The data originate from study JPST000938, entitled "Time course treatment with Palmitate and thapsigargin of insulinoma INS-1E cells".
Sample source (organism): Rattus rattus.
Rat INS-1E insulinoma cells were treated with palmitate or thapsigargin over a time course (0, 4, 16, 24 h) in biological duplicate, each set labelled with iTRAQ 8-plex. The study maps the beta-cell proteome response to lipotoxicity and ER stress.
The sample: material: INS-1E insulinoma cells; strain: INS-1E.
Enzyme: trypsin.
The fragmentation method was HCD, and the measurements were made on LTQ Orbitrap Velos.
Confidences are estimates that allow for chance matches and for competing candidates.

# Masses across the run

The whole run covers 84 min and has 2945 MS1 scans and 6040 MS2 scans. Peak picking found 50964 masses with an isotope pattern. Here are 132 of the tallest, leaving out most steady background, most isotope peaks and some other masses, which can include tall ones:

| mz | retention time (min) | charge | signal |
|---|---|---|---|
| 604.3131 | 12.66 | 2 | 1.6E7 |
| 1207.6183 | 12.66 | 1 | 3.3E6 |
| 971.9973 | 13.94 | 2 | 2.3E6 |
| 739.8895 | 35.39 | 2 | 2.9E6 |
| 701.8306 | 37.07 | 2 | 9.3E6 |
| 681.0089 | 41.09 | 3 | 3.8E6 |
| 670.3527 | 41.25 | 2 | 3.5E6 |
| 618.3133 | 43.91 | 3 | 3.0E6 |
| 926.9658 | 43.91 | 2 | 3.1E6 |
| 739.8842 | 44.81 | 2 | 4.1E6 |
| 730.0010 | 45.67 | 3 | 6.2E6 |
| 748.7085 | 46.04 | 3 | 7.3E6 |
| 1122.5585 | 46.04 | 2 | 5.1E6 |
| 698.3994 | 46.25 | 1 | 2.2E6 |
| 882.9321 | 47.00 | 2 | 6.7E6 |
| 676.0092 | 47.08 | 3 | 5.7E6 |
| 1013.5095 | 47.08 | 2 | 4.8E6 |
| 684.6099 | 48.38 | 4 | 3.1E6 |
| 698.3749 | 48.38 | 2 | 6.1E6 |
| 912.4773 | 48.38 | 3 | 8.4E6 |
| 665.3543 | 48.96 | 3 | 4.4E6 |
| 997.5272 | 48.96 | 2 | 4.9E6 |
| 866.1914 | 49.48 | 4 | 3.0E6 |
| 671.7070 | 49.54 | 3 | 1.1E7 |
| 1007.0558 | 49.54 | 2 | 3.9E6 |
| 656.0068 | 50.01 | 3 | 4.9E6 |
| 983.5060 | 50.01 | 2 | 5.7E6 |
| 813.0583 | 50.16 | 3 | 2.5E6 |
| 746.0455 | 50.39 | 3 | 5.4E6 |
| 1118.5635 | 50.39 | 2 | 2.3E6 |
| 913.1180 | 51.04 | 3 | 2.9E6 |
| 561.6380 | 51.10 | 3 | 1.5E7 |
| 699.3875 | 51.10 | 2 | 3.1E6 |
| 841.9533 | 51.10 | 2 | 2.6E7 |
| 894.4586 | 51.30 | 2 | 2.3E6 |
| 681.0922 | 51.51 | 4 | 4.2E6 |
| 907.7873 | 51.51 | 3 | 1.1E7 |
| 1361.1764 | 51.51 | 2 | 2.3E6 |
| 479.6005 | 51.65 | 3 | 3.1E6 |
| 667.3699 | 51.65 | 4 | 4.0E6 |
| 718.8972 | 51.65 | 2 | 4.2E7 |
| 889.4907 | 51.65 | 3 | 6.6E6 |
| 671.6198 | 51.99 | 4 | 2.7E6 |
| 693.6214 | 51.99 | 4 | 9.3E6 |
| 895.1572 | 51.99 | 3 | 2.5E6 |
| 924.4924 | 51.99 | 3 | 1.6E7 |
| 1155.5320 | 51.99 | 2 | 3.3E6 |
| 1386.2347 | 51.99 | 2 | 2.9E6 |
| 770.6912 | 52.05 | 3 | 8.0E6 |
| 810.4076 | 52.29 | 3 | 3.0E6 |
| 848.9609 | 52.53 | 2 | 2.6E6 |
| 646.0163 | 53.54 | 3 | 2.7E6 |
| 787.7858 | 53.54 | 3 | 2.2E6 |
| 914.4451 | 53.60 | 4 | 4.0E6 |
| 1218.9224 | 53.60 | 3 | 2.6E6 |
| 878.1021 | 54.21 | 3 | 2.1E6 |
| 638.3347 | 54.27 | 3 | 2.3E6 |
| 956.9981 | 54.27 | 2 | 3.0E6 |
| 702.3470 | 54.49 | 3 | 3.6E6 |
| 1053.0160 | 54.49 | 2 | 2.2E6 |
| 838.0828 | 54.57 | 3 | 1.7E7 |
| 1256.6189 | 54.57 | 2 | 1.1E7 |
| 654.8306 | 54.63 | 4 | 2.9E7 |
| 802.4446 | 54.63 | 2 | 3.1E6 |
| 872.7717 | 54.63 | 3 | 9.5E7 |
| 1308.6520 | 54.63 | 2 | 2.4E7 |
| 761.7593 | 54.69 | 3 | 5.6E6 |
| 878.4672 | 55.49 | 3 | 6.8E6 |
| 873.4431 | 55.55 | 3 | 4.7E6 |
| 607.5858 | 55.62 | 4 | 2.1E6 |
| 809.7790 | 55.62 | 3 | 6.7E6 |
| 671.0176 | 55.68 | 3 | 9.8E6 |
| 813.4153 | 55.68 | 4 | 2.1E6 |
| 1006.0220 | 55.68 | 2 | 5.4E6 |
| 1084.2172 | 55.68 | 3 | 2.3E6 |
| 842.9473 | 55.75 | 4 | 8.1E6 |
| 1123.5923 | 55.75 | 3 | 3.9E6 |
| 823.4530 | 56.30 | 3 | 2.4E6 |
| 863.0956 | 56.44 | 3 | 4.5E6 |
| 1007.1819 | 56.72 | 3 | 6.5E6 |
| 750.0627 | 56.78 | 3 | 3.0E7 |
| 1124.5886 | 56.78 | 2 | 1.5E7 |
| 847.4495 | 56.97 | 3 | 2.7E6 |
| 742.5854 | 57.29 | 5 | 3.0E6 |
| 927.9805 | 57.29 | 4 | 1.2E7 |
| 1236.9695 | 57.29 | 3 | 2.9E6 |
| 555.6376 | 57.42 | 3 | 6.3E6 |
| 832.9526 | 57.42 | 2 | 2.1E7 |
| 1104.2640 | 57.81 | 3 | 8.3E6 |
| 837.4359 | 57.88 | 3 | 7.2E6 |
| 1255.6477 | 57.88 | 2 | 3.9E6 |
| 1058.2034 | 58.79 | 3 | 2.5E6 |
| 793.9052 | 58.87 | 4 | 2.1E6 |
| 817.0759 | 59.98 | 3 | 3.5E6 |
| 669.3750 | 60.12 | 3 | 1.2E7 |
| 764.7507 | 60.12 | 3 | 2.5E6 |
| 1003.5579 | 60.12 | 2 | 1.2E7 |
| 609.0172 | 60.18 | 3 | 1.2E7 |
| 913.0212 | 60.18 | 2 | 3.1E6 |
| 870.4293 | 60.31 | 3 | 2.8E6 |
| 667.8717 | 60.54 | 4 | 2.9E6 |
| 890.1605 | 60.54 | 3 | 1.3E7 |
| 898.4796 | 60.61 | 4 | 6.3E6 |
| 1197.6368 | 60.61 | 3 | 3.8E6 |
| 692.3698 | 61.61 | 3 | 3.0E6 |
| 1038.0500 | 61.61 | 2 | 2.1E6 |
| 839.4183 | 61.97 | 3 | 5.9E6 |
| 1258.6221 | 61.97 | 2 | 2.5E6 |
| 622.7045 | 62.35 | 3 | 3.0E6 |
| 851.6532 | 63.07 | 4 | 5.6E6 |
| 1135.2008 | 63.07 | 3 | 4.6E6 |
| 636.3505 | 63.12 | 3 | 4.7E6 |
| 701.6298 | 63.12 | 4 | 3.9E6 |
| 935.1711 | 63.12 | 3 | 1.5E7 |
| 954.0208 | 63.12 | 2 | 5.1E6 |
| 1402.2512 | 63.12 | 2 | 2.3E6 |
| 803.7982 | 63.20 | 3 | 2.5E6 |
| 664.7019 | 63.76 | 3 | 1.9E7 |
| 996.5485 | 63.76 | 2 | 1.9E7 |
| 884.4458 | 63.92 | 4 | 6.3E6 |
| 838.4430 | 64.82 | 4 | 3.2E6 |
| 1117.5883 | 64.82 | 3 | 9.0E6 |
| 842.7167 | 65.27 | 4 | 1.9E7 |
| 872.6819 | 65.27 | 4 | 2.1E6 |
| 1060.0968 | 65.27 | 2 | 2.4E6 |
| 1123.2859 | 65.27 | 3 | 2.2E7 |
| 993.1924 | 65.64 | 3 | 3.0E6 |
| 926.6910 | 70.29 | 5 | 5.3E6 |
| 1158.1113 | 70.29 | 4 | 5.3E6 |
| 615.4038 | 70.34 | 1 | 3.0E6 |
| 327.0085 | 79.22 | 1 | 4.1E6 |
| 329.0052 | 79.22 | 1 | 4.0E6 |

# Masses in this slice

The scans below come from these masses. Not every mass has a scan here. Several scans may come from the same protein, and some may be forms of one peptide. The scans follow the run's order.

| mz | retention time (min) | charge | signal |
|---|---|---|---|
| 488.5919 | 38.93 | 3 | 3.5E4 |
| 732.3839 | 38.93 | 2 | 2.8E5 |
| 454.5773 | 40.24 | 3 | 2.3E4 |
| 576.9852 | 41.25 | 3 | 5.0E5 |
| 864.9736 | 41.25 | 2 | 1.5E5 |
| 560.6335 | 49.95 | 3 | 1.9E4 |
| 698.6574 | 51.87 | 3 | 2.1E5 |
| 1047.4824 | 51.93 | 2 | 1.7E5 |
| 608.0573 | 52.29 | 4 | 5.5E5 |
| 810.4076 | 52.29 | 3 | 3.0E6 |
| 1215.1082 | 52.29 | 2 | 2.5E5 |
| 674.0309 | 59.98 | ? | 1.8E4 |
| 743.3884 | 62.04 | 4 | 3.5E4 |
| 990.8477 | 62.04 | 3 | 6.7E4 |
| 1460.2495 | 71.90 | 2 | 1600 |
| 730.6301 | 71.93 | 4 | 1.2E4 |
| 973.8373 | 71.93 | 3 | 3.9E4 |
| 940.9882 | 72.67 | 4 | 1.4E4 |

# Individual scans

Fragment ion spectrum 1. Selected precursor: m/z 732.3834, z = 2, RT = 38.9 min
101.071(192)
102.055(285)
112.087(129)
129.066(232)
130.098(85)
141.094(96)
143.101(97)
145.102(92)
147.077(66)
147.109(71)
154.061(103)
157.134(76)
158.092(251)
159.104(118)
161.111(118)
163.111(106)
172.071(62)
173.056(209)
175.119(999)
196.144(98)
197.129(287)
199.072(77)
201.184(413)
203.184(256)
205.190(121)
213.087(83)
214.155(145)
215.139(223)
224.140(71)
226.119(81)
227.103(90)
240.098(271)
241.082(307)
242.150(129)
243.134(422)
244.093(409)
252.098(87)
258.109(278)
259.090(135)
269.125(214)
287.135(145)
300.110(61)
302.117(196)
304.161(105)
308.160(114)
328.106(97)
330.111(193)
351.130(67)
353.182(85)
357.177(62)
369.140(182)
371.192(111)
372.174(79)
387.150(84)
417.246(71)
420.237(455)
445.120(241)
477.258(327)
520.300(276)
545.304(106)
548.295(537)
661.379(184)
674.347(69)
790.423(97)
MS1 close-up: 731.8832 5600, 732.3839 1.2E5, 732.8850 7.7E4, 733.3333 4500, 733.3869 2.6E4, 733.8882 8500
Likeliest peptide: [iTRAQ8plex]-DGALEEQIER
Confidence: confident
Protein: Nuclear cap-binding protein subunit 1 (Ncbp1, Q56A27, Rattus norvegicus)
Ion assignments: Q immonium 101.07, E immonium 102.06, R-NH3 immonium 112.09, y_1-NH3 158.09, y_1 175.12, internal GAL 242.15, y_2-NH3 287.14, y_2 304.16, internal EQI-H2O 353.18, internal EEQ-H2O 369.14, internal EQI 371.19, internal LEE 372.17, internal EEQ 387.15, y_3 417.25, b_1 420.24, b_2 477.26, a_3 520.30, y_4 545.30, b_3 548.30, b_4 661.38, y_5 674.35, b_5 790.42

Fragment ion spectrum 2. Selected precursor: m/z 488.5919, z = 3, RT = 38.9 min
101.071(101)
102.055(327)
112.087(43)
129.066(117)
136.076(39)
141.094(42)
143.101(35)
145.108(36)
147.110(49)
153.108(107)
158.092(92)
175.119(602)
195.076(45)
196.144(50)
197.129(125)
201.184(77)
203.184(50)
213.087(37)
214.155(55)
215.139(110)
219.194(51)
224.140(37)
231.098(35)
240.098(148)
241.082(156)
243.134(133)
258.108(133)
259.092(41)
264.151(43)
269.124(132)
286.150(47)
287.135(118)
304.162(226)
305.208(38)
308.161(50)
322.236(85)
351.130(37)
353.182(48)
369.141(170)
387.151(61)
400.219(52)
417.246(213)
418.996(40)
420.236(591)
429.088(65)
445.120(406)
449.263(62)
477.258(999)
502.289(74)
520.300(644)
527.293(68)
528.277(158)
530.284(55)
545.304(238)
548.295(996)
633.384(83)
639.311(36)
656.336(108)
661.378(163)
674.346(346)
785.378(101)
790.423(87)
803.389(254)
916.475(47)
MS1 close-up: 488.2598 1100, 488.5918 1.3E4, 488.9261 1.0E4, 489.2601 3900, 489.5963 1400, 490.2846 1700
The same neutral mass as scan 1, at another charge and at about the same time. Shared peaks include scan 1's b_3, b_4, b_5, y_1, y_2, y_3, y_4 and y_5.
Likeliest peptide: [iTRAQ8plex]-DGALEEQIER
Confidence: confident
Protein: Nuclear cap-binding protein subunit 1 (Ncbp1, Q56A27, Rattus norvegicus)
Ion assignments: Q immonium 101.07, E immonium 102.06, R-NH3 immonium 112.09, internal GA 129.07, y_1-NH3 158.09, y_1 175.12, internal LE-CO 215.14, internal EE-CO 231.10, internal EQ-H2O 240.10, internal EE-H2O 241.08, internal LE 243.13, internal EQ 258.11, internal EE 259.09, y_4-H2O(2+) 264.15, y_2-H2O 286.15, y_2-NH3 287.14, y_2 304.16, intact tag 305.21, internal EEQ-H2O 369.14, internal EEQ 387.15, y_3-NH3 400.22, y_3 417.25, b_1 420.24, a_2 449.26, b_2 477.26, a_3 520.30, y_4-H2O 527.29, y_4-NH3 528.28, b_3-H2O 530.28, y_4 545.30, b_3 548.30, a_4 633.38, y_5-H2O 656.34, b_4 661.38, y_5 674.35, y_6-H2O 785.38, b_5 790.42, y_6 803.39, y_7 916.48

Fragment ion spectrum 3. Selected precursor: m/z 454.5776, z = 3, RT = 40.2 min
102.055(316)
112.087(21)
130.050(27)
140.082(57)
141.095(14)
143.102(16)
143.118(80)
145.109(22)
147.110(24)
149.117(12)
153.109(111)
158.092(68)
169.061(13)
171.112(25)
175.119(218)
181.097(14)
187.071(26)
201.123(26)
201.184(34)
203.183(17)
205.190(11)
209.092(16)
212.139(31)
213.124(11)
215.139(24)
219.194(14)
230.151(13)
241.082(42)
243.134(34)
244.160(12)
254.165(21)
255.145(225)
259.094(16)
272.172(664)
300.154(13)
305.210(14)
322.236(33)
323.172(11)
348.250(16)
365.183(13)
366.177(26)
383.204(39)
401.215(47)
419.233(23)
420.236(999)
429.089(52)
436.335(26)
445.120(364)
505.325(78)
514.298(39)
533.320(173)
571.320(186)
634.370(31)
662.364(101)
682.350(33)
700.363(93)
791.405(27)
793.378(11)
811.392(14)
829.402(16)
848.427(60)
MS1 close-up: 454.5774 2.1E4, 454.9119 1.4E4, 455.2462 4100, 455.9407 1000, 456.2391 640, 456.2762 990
Likeliest peptide: [iTRAQ8plex]-DLEEGLEPR
Confidence: confident
Protein: Peroxisomal ATPase PEX6 (Pex6, P54777, Rattus norvegicus)
Ion assignments: E immonium 102.06, R-NH3 immonium 112.09, internal GL-CO 143.12, y_1-NH3 158.09, internal EG-H2O 169.06, internal GL 171.11, y_1 175.12, internal EG 187.07, internal LE-CO 215.14, internal EE-H2O 241.08, internal LE 243.13, y_2-H2O 254.17, y_2-NH3 255.15, internal EE 259.09, y_2 272.17, internal EGL 300.15, intact tag 305.21, y_3-H2O 383.20, y_3 401.22, b_1 420.24, a_2 505.33, y_4 514.30, b_2 533.32, y_5 571.32, a_3 634.37, b_3 662.36, y_6-H2O 682.35, y_6 700.36, b_4 791.41, y_7-H2O 811.39, y_7 829.40, b_5 848.43

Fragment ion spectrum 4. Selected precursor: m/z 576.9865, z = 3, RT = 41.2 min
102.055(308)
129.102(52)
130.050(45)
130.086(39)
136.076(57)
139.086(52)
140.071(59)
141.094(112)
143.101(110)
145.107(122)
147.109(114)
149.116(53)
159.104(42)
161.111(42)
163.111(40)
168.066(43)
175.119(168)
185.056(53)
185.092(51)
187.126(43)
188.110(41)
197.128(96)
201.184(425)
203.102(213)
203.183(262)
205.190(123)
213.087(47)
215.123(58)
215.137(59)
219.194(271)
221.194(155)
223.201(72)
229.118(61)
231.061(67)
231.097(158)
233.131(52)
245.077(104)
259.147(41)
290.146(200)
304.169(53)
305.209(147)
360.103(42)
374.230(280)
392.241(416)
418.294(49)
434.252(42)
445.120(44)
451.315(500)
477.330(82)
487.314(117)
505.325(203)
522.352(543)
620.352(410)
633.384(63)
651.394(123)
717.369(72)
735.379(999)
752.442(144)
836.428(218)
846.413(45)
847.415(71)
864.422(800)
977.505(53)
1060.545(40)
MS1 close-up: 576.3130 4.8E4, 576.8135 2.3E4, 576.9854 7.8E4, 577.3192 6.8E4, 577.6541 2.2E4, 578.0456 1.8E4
Likeliest peptide: [iTRAQ8plex]-SIDDEITEAK[iTRAQ8plex]
Confidence: confident
Protein: 5'-AMP-activated protein kinase catalytic subunit alpha-1 (Prkaa1, P54645, Rattus norvegicus)
Ion assignments: E immonium 102.06, internal IT-H2O 197.13, internal TE-CO 203.10, internal TE-H2O 213.09, internal IT 215.14, internal ID 229.12, internal DD 231.06, internal TE 231.10, internal DE 245.08, intact tag 305.21, internal DDE 360.10, b_1 392.24, y_1 451.32, a_2 477.33, b_2-H2O 487.31, b_2 505.33, y_2 522.35, b_3 620.35, y_3-H2O 633.38, y_3 651.39, b_4-H2O 717.37, b_4 735.38, y_4 752.44, a_5 836.43, b_5-H2O 846.41, b_5 864.42, b_6 977.51, b_7-H2O 1060.55

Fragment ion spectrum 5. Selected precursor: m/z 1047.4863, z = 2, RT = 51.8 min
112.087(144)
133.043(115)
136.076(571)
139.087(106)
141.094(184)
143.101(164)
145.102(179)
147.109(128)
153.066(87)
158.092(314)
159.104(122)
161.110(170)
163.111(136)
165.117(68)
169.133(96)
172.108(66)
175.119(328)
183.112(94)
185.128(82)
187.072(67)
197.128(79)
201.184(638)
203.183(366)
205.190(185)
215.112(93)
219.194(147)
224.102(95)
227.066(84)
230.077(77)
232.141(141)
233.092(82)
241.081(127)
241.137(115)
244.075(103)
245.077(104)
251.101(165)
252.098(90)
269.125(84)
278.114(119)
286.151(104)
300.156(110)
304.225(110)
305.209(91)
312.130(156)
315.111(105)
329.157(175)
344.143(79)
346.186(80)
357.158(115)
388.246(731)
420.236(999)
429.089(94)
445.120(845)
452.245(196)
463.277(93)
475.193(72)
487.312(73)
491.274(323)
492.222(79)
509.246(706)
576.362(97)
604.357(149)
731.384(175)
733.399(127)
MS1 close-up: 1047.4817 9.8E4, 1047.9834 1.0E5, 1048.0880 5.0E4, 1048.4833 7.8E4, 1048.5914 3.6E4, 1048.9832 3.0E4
Likeliest peptide: [iTRAQ8plex]-M[Oxidation]VEDAC[Carbamidomethyl]M[Oxidation]LLADYNGR
Confidence: probable
Protein: Regulation of nuclear pre-mRNA domain-containing protein 1A (RGD1307374_predicted, A6J2K6, Rattus norvegicus)
Ion assignments: R-NH3 immonium 112.09, C(cam) immonium 133.04, Y immonium 136.08, y_1-NH3 158.09, y_1 175.12, y_2-NH3 215.11, y_2 232.14, internal LAD 300.16, intact tag 305.21, y_3-NH3 329.16, internal VED 344.14, y_3 346.19, b_1 452.25, b_2-CH4SO 487.31, y_4-NH3 492.22, y_4 509.25, b_4-CH4SO 731.38

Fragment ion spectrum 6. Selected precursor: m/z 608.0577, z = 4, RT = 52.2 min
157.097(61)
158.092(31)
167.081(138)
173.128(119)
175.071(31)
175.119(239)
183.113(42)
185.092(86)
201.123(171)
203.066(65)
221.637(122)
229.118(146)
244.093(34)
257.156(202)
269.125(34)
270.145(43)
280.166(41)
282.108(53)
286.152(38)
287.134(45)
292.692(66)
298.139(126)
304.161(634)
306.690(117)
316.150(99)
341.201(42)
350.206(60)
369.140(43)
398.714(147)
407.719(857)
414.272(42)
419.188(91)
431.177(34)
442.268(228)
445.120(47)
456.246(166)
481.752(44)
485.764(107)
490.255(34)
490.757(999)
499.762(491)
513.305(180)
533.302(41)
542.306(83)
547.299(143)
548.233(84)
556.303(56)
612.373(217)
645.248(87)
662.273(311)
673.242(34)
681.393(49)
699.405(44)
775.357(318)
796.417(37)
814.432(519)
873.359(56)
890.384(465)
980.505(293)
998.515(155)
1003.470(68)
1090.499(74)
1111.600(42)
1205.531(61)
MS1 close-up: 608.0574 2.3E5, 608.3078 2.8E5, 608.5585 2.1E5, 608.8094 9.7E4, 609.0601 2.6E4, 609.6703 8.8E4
Likeliest peptide: [iTRAQ8plex]-HAVSDPSILDSLDLNEDER
Confidence: confident
Protein: Eukaryotic translation initiation factor 2 subunit 1 (Eif2s1, P68101, Rattus norvegicus)
Ion assignments: internal PS-CO 157.10, y_1-NH3 158.09, internal PS-H2O 167.08, internal SI-CO 173.13, internal SD-CO 175.07, y_1 175.12, internal SI-H2O 183.11, internal PS 185.09, internal SI 201.12, internal SD 203.07, b_1(2+) 221.64, internal LD 229.12, internal NE 244.09, b_2(2+) 257.16, y_2-H2O 286.15, y_2-NH3 287.13, internal LDS-H2O 298.14, y_2 304.16, b_3(2+) 306.69, internal LDS 316.15, b_4-H2O(2+) 341.20, b_4(2+) 350.21, b_5-H2O(2+) 398.71, b_5(2+) 407.72, a_1 414.27, y_3 419.19, internal DSLD 431.18, b_1 442.27, b_6(2+) 456.25, b_7-H2O(2+) 490.76, b_7(2+) 499.76, b_2 513.31, b_8-H2O(2+) 547.30, y_4 548.23, b_8(2+) 556.30, b_3 612.37, y_5-NH3 645.25, y_5 662.27, b_4-H2O 681.39, b_4 699.41, y_6 775.36, b_5-H2O 796.42, b_5 814.43, y_7-NH3 873.36, y_7 890.38, b_7-H2O 980.51, b_7 998.52, y_8 1003.47, y_9 1090.50, b_8 1111.60, y_10 1205.53

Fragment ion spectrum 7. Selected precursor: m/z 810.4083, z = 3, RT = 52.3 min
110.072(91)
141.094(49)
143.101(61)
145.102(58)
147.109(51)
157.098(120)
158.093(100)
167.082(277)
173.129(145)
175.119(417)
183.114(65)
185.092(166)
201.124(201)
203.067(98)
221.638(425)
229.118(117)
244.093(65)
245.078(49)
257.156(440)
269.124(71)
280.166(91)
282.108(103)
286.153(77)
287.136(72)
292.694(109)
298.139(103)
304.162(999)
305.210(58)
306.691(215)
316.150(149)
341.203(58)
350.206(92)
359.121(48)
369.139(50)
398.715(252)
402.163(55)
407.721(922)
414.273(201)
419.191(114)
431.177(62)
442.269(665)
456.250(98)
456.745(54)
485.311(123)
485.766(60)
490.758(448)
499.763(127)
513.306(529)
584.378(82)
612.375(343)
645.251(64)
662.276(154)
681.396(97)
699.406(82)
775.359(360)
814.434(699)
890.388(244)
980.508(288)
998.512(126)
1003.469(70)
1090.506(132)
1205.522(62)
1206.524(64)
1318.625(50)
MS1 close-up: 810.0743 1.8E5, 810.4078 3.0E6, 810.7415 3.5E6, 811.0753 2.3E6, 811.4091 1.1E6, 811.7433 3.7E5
The same neutral mass as scan 6, in a different charge state and at about the same time. Recurring here: that scan's y_2, y_3, y_5, y_6, y_7, y_8, y_9 and y_10.
Likeliest peptide: [iTRAQ8plex]-HAVSDPSILDSLDLNEDER
Confidence: confident
Protein: Eukaryotic translation initiation factor 2 subunit 1 (Eif2s1, P68101, Rattus norvegicus)
Ion assignments: H immonium 110.07, internal PS-CO 157.10, y_1-NH3 158.09, internal PS-H2O 167.08, internal SI-CO 173.13, y_1 175.12, internal SI-H2O 183.11, internal PS 185.09, internal SI 201.12, internal SD 203.07, b_1(2+) 221.64, internal LD 229.12, internal NE 244.09, internal ED 245.08, b_2(2+) 257.16, y_2-H2O 286.15, y_2-NH3 287.14, internal LDS-H2O 298.14, y_2 304.16, intact tag 305.21, b_3(2+) 306.69, internal LDS 316.15, b_4-H2O(2+) 341.20, b_4(2+) 350.21, internal NED 359.12, b_5-H2O(2+) 398.72, y_3-NH3 402.16, b_5(2+) 407.72, a_1 414.27, y_3 419.19, internal DSLD 431.18, b_1 442.27, b_6(2+) 456.25, b_6(2+) iso1 456.75, a_2 485.31, b_7-H2O(2+) 490.76, b_7(2+) 499.76, b_2 513.31, a_3 584.38, b_3 612.38, y_5-NH3 645.25, y_5 662.28, b_4-H2O 681.40, b_4 699.41, y_6 775.36, b_5 814.43, y_7 890.39, b_7-H2O 980.51, b_7 998.51, y_8 1003.47, y_9 1090.51, y_10 1205.52, y_10 iso1 1206.52, y_11 1318.63

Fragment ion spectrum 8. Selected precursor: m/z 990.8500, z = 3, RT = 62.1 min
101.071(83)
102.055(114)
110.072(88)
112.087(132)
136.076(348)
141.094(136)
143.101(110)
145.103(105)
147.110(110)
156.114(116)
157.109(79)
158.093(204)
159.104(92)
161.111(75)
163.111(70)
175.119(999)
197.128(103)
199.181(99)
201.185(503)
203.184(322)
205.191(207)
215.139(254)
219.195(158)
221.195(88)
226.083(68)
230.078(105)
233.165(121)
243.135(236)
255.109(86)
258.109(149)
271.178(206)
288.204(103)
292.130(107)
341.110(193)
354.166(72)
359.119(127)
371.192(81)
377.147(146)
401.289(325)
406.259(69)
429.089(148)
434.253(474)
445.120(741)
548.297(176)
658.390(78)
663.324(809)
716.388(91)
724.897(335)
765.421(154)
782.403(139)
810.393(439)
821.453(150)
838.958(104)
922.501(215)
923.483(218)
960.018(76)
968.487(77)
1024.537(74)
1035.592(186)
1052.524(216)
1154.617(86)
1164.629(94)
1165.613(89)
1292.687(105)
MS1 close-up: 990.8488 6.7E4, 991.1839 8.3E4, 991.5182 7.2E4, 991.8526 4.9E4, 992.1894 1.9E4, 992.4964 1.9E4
Likeliest peptide: [iTRAQ8plex]-ENDFIEIELDRQELTYQELLR
Confidence: confident
Protein: Ankrd40 protein (Ankrd40, A0A9K3Y7U6, Rattus norvegicus)
Ion assignments: Q immonium 101.07, E immonium 102.06, R-NH3 immonium 112.09, Y immonium 136.08, y_1-H2O 157.11, y_1-NH3 158.09, y_1 175.12, internal LT-H2O 197.13, internal LT 215.14, internal ND 230.08, internal IE 243.14, internal QE 258.11, y_2-NH3 271.18, y_2 288.20, internal YQ 292.13, internal QEL 371.19, internal NDF 377.15, y_3 401.29, a_1 406.26, b_1 434.25, b_2 548.30, y_5 658.39, b_3 663.32, y_11-NH3(2+) 716.39, y_11(2+) 724.90, a_4 782.40, b_4 810.39, y_6 821.45, y_13(2+) 838.96, y_7 922.50, b_5 923.48, y_15(2+) 960.02, b_13(2+) 968.49, y_16(2+) 1024.54, y_8 1035.59, b_6 1052.52, y_18(2+) 1154.62, y_9 1164.63, b_7 1165.61, y_10 1292.69

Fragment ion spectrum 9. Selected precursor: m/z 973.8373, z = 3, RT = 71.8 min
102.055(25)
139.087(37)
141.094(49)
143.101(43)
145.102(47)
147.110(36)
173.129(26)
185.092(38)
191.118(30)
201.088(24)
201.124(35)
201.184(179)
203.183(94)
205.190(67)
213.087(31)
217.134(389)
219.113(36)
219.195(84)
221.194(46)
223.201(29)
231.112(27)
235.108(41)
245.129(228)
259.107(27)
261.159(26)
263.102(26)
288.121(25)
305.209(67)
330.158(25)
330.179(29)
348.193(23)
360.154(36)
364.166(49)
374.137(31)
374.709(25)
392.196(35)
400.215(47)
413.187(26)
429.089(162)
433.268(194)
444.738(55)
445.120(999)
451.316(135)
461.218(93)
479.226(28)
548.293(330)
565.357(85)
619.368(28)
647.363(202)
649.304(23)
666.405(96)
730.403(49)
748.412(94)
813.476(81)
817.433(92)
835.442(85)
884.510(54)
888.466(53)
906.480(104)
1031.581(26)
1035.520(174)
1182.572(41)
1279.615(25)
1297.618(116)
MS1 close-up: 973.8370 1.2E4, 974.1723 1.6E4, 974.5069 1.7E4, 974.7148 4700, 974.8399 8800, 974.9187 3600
Likeliest peptide: [iTRAQ8plex]-QDVTSAEFDPFFSLFAFTNK[iTRAQ8plex]
Confidence: confident
Protein: Elongator complex protein 2 (Elp2, Q496Z0, Rattus norvegicus)
Ion assignments: E immonium 102.06, internal SAE 288.12, intact tag 305.21, internal FSL-H2O 330.18, internal FSL 348.19, internal FDP 360.15, internal PFF 392.20, b_1 433.27, y_1 451.32, internal PFFS 479.23, b_2 548.29, y_2 565.36, a_3 619.37, b_3 647.36, y_3 666.41, b_4-H2O 730.40, b_4 748.41, y_4 813.48, b_5-H2O 817.43, b_5 835.44, y_5 884.51, b_6-H2O 888.47, b_6 906.48, y_6 1031.58, b_7 1035.52, b_9-H2O 1279.62, b_9 1297.62

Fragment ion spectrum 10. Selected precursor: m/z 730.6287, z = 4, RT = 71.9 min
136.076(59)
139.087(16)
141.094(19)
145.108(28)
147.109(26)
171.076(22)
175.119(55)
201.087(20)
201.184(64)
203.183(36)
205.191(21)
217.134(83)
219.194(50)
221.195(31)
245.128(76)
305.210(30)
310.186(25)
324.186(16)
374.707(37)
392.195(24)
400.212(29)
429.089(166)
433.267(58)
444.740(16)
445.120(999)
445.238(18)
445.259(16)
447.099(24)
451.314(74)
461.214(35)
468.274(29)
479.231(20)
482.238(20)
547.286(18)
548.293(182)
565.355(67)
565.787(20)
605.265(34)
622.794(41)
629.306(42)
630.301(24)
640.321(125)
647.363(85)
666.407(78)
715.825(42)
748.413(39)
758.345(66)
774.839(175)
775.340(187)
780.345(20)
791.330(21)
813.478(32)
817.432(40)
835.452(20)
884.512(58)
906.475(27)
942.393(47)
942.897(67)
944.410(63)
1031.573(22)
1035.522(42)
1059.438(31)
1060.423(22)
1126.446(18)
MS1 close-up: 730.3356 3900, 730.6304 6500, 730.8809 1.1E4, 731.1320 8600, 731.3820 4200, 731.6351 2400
The same neutral mass as scan 9, in a different charge state and at about the same time. The peaks in common include that scan's b_6, b_7, y_1, y_2, y_3, y_4, y_5 and y_6.
Likeliest peptide: [iTRAQ8plex]-QDVTSAEFDPFFSLFAFTNK[iTRAQ8plex]
Confidence: confident
Protein: Elongator complex protein 2 (Elp2, Q496Z0, Rattus norvegicus)
Ion assignments: intact tag 305.21, internal PFF 392.20, b_1 433.27, y_1 451.31, internal PFFS 479.23, b_2 548.29, y_2 565.36, b_3 647.36, y_3 666.41, b_4 748.41, y_4 813.48, b_5-H2O 817.43, b_5 835.45, y_5 884.51, b_6 906.48, y_6 1031.57, b_7 1035.52

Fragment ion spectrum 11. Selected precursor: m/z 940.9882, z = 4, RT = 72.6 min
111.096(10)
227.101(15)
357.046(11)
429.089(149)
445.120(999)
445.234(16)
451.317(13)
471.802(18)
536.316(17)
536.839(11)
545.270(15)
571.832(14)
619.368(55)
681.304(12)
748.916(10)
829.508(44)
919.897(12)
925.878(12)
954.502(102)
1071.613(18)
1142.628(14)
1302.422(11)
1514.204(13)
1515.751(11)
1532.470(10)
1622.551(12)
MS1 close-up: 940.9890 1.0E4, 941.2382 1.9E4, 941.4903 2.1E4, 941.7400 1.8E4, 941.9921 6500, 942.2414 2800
Likeliest peptide: [iTRAQ8plex]-AATAPLLEAVDNLSAFASNPEFSSVPAQISPEGR
Confidence: possible
Protein: Talin 1 (Tln1, A0A8I6ABG6, Rattus norvegicus), if the peptide is right
Ion assignments: y_5 545.27, b_4 619.37, b_6 829.51, y_9 954.50, b_8 1071.61, y_29-H2O(2+) 1514.20

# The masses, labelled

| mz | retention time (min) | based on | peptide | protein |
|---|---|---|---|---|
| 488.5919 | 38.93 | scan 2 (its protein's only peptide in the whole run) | [iTRAQ8plex]-DGALEEQIER | Ncbp1 (rests on one peptide) |
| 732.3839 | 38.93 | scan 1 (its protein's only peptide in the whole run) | [iTRAQ8plex]-DGALEEQIER | Ncbp1 (rests on one peptide) |
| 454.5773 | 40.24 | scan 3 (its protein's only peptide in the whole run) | [iTRAQ8plex]-DLEEGLEPR | Pex6 (rests on one peptide) |
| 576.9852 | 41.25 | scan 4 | [iTRAQ8plex]-SIDDEITEAK[iTRAQ8plex] | Prkaa1 |
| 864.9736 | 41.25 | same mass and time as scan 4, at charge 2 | [iTRAQ8plex]-SIDDEITEAK[iTRAQ8plex] | Prkaa1 |
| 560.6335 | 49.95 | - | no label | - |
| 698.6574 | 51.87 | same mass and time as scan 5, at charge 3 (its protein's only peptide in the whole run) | [iTRAQ8plex]-M[Oxidation]VEDAC[Carbamidomethyl]M[Oxidation]LLADYNGR | Regulation of nuclear pre-mRNA domain-containing protein 1A (A6J2K6) (rests on one peptide) |
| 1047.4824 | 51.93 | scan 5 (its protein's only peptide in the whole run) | [iTRAQ8plex]-M[Oxidation]VEDAC[Carbamidomethyl]M[Oxidation]LLADYNGR | Regulation of nuclear pre-mRNA domain-containing protein 1A (A6J2K6) (rests on one peptide) |
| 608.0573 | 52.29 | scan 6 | [iTRAQ8plex]-HAVSDPSILDSLDLNEDER | Eif2s1 |
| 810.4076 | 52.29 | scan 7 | [iTRAQ8plex]-HAVSDPSILDSLDLNEDER | Eif2s1 |
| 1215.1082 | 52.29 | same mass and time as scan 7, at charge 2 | [iTRAQ8plex]-HAVSDPSILDSLDLNEDER | Eif2s1 |
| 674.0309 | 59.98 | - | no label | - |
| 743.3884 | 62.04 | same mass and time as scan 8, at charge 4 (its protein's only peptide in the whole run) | [iTRAQ8plex]-ENDFIEIELDRQELTYQELLR | Ankrd40 (rests on one peptide) |
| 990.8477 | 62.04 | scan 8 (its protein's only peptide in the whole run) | [iTRAQ8plex]-ENDFIEIELDRQELTYQELLR | Ankrd40 (rests on one peptide) |
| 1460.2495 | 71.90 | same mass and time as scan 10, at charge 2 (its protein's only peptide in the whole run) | [iTRAQ8plex]-QDVTSAEFDPFFSLFAFTNK[iTRAQ8plex] | Elp2 (rests on one peptide) |
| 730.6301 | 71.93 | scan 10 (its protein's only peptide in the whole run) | [iTRAQ8plex]-QDVTSAEFDPFFSLFAFTNK[iTRAQ8plex] | Elp2 (rests on one peptide) |
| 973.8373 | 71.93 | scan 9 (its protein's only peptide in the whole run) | [iTRAQ8plex]-QDVTSAEFDPFFSLFAFTNK[iTRAQ8plex] | Elp2 (rests on one peptide) |
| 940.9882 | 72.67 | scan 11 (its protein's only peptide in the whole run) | [iTRAQ8plex]-AATAPLLEAVDNLSAFASNPEFSSVPAQISPEGR (uncertain) | Tln1, if the peptide is right (rests on one peptide) |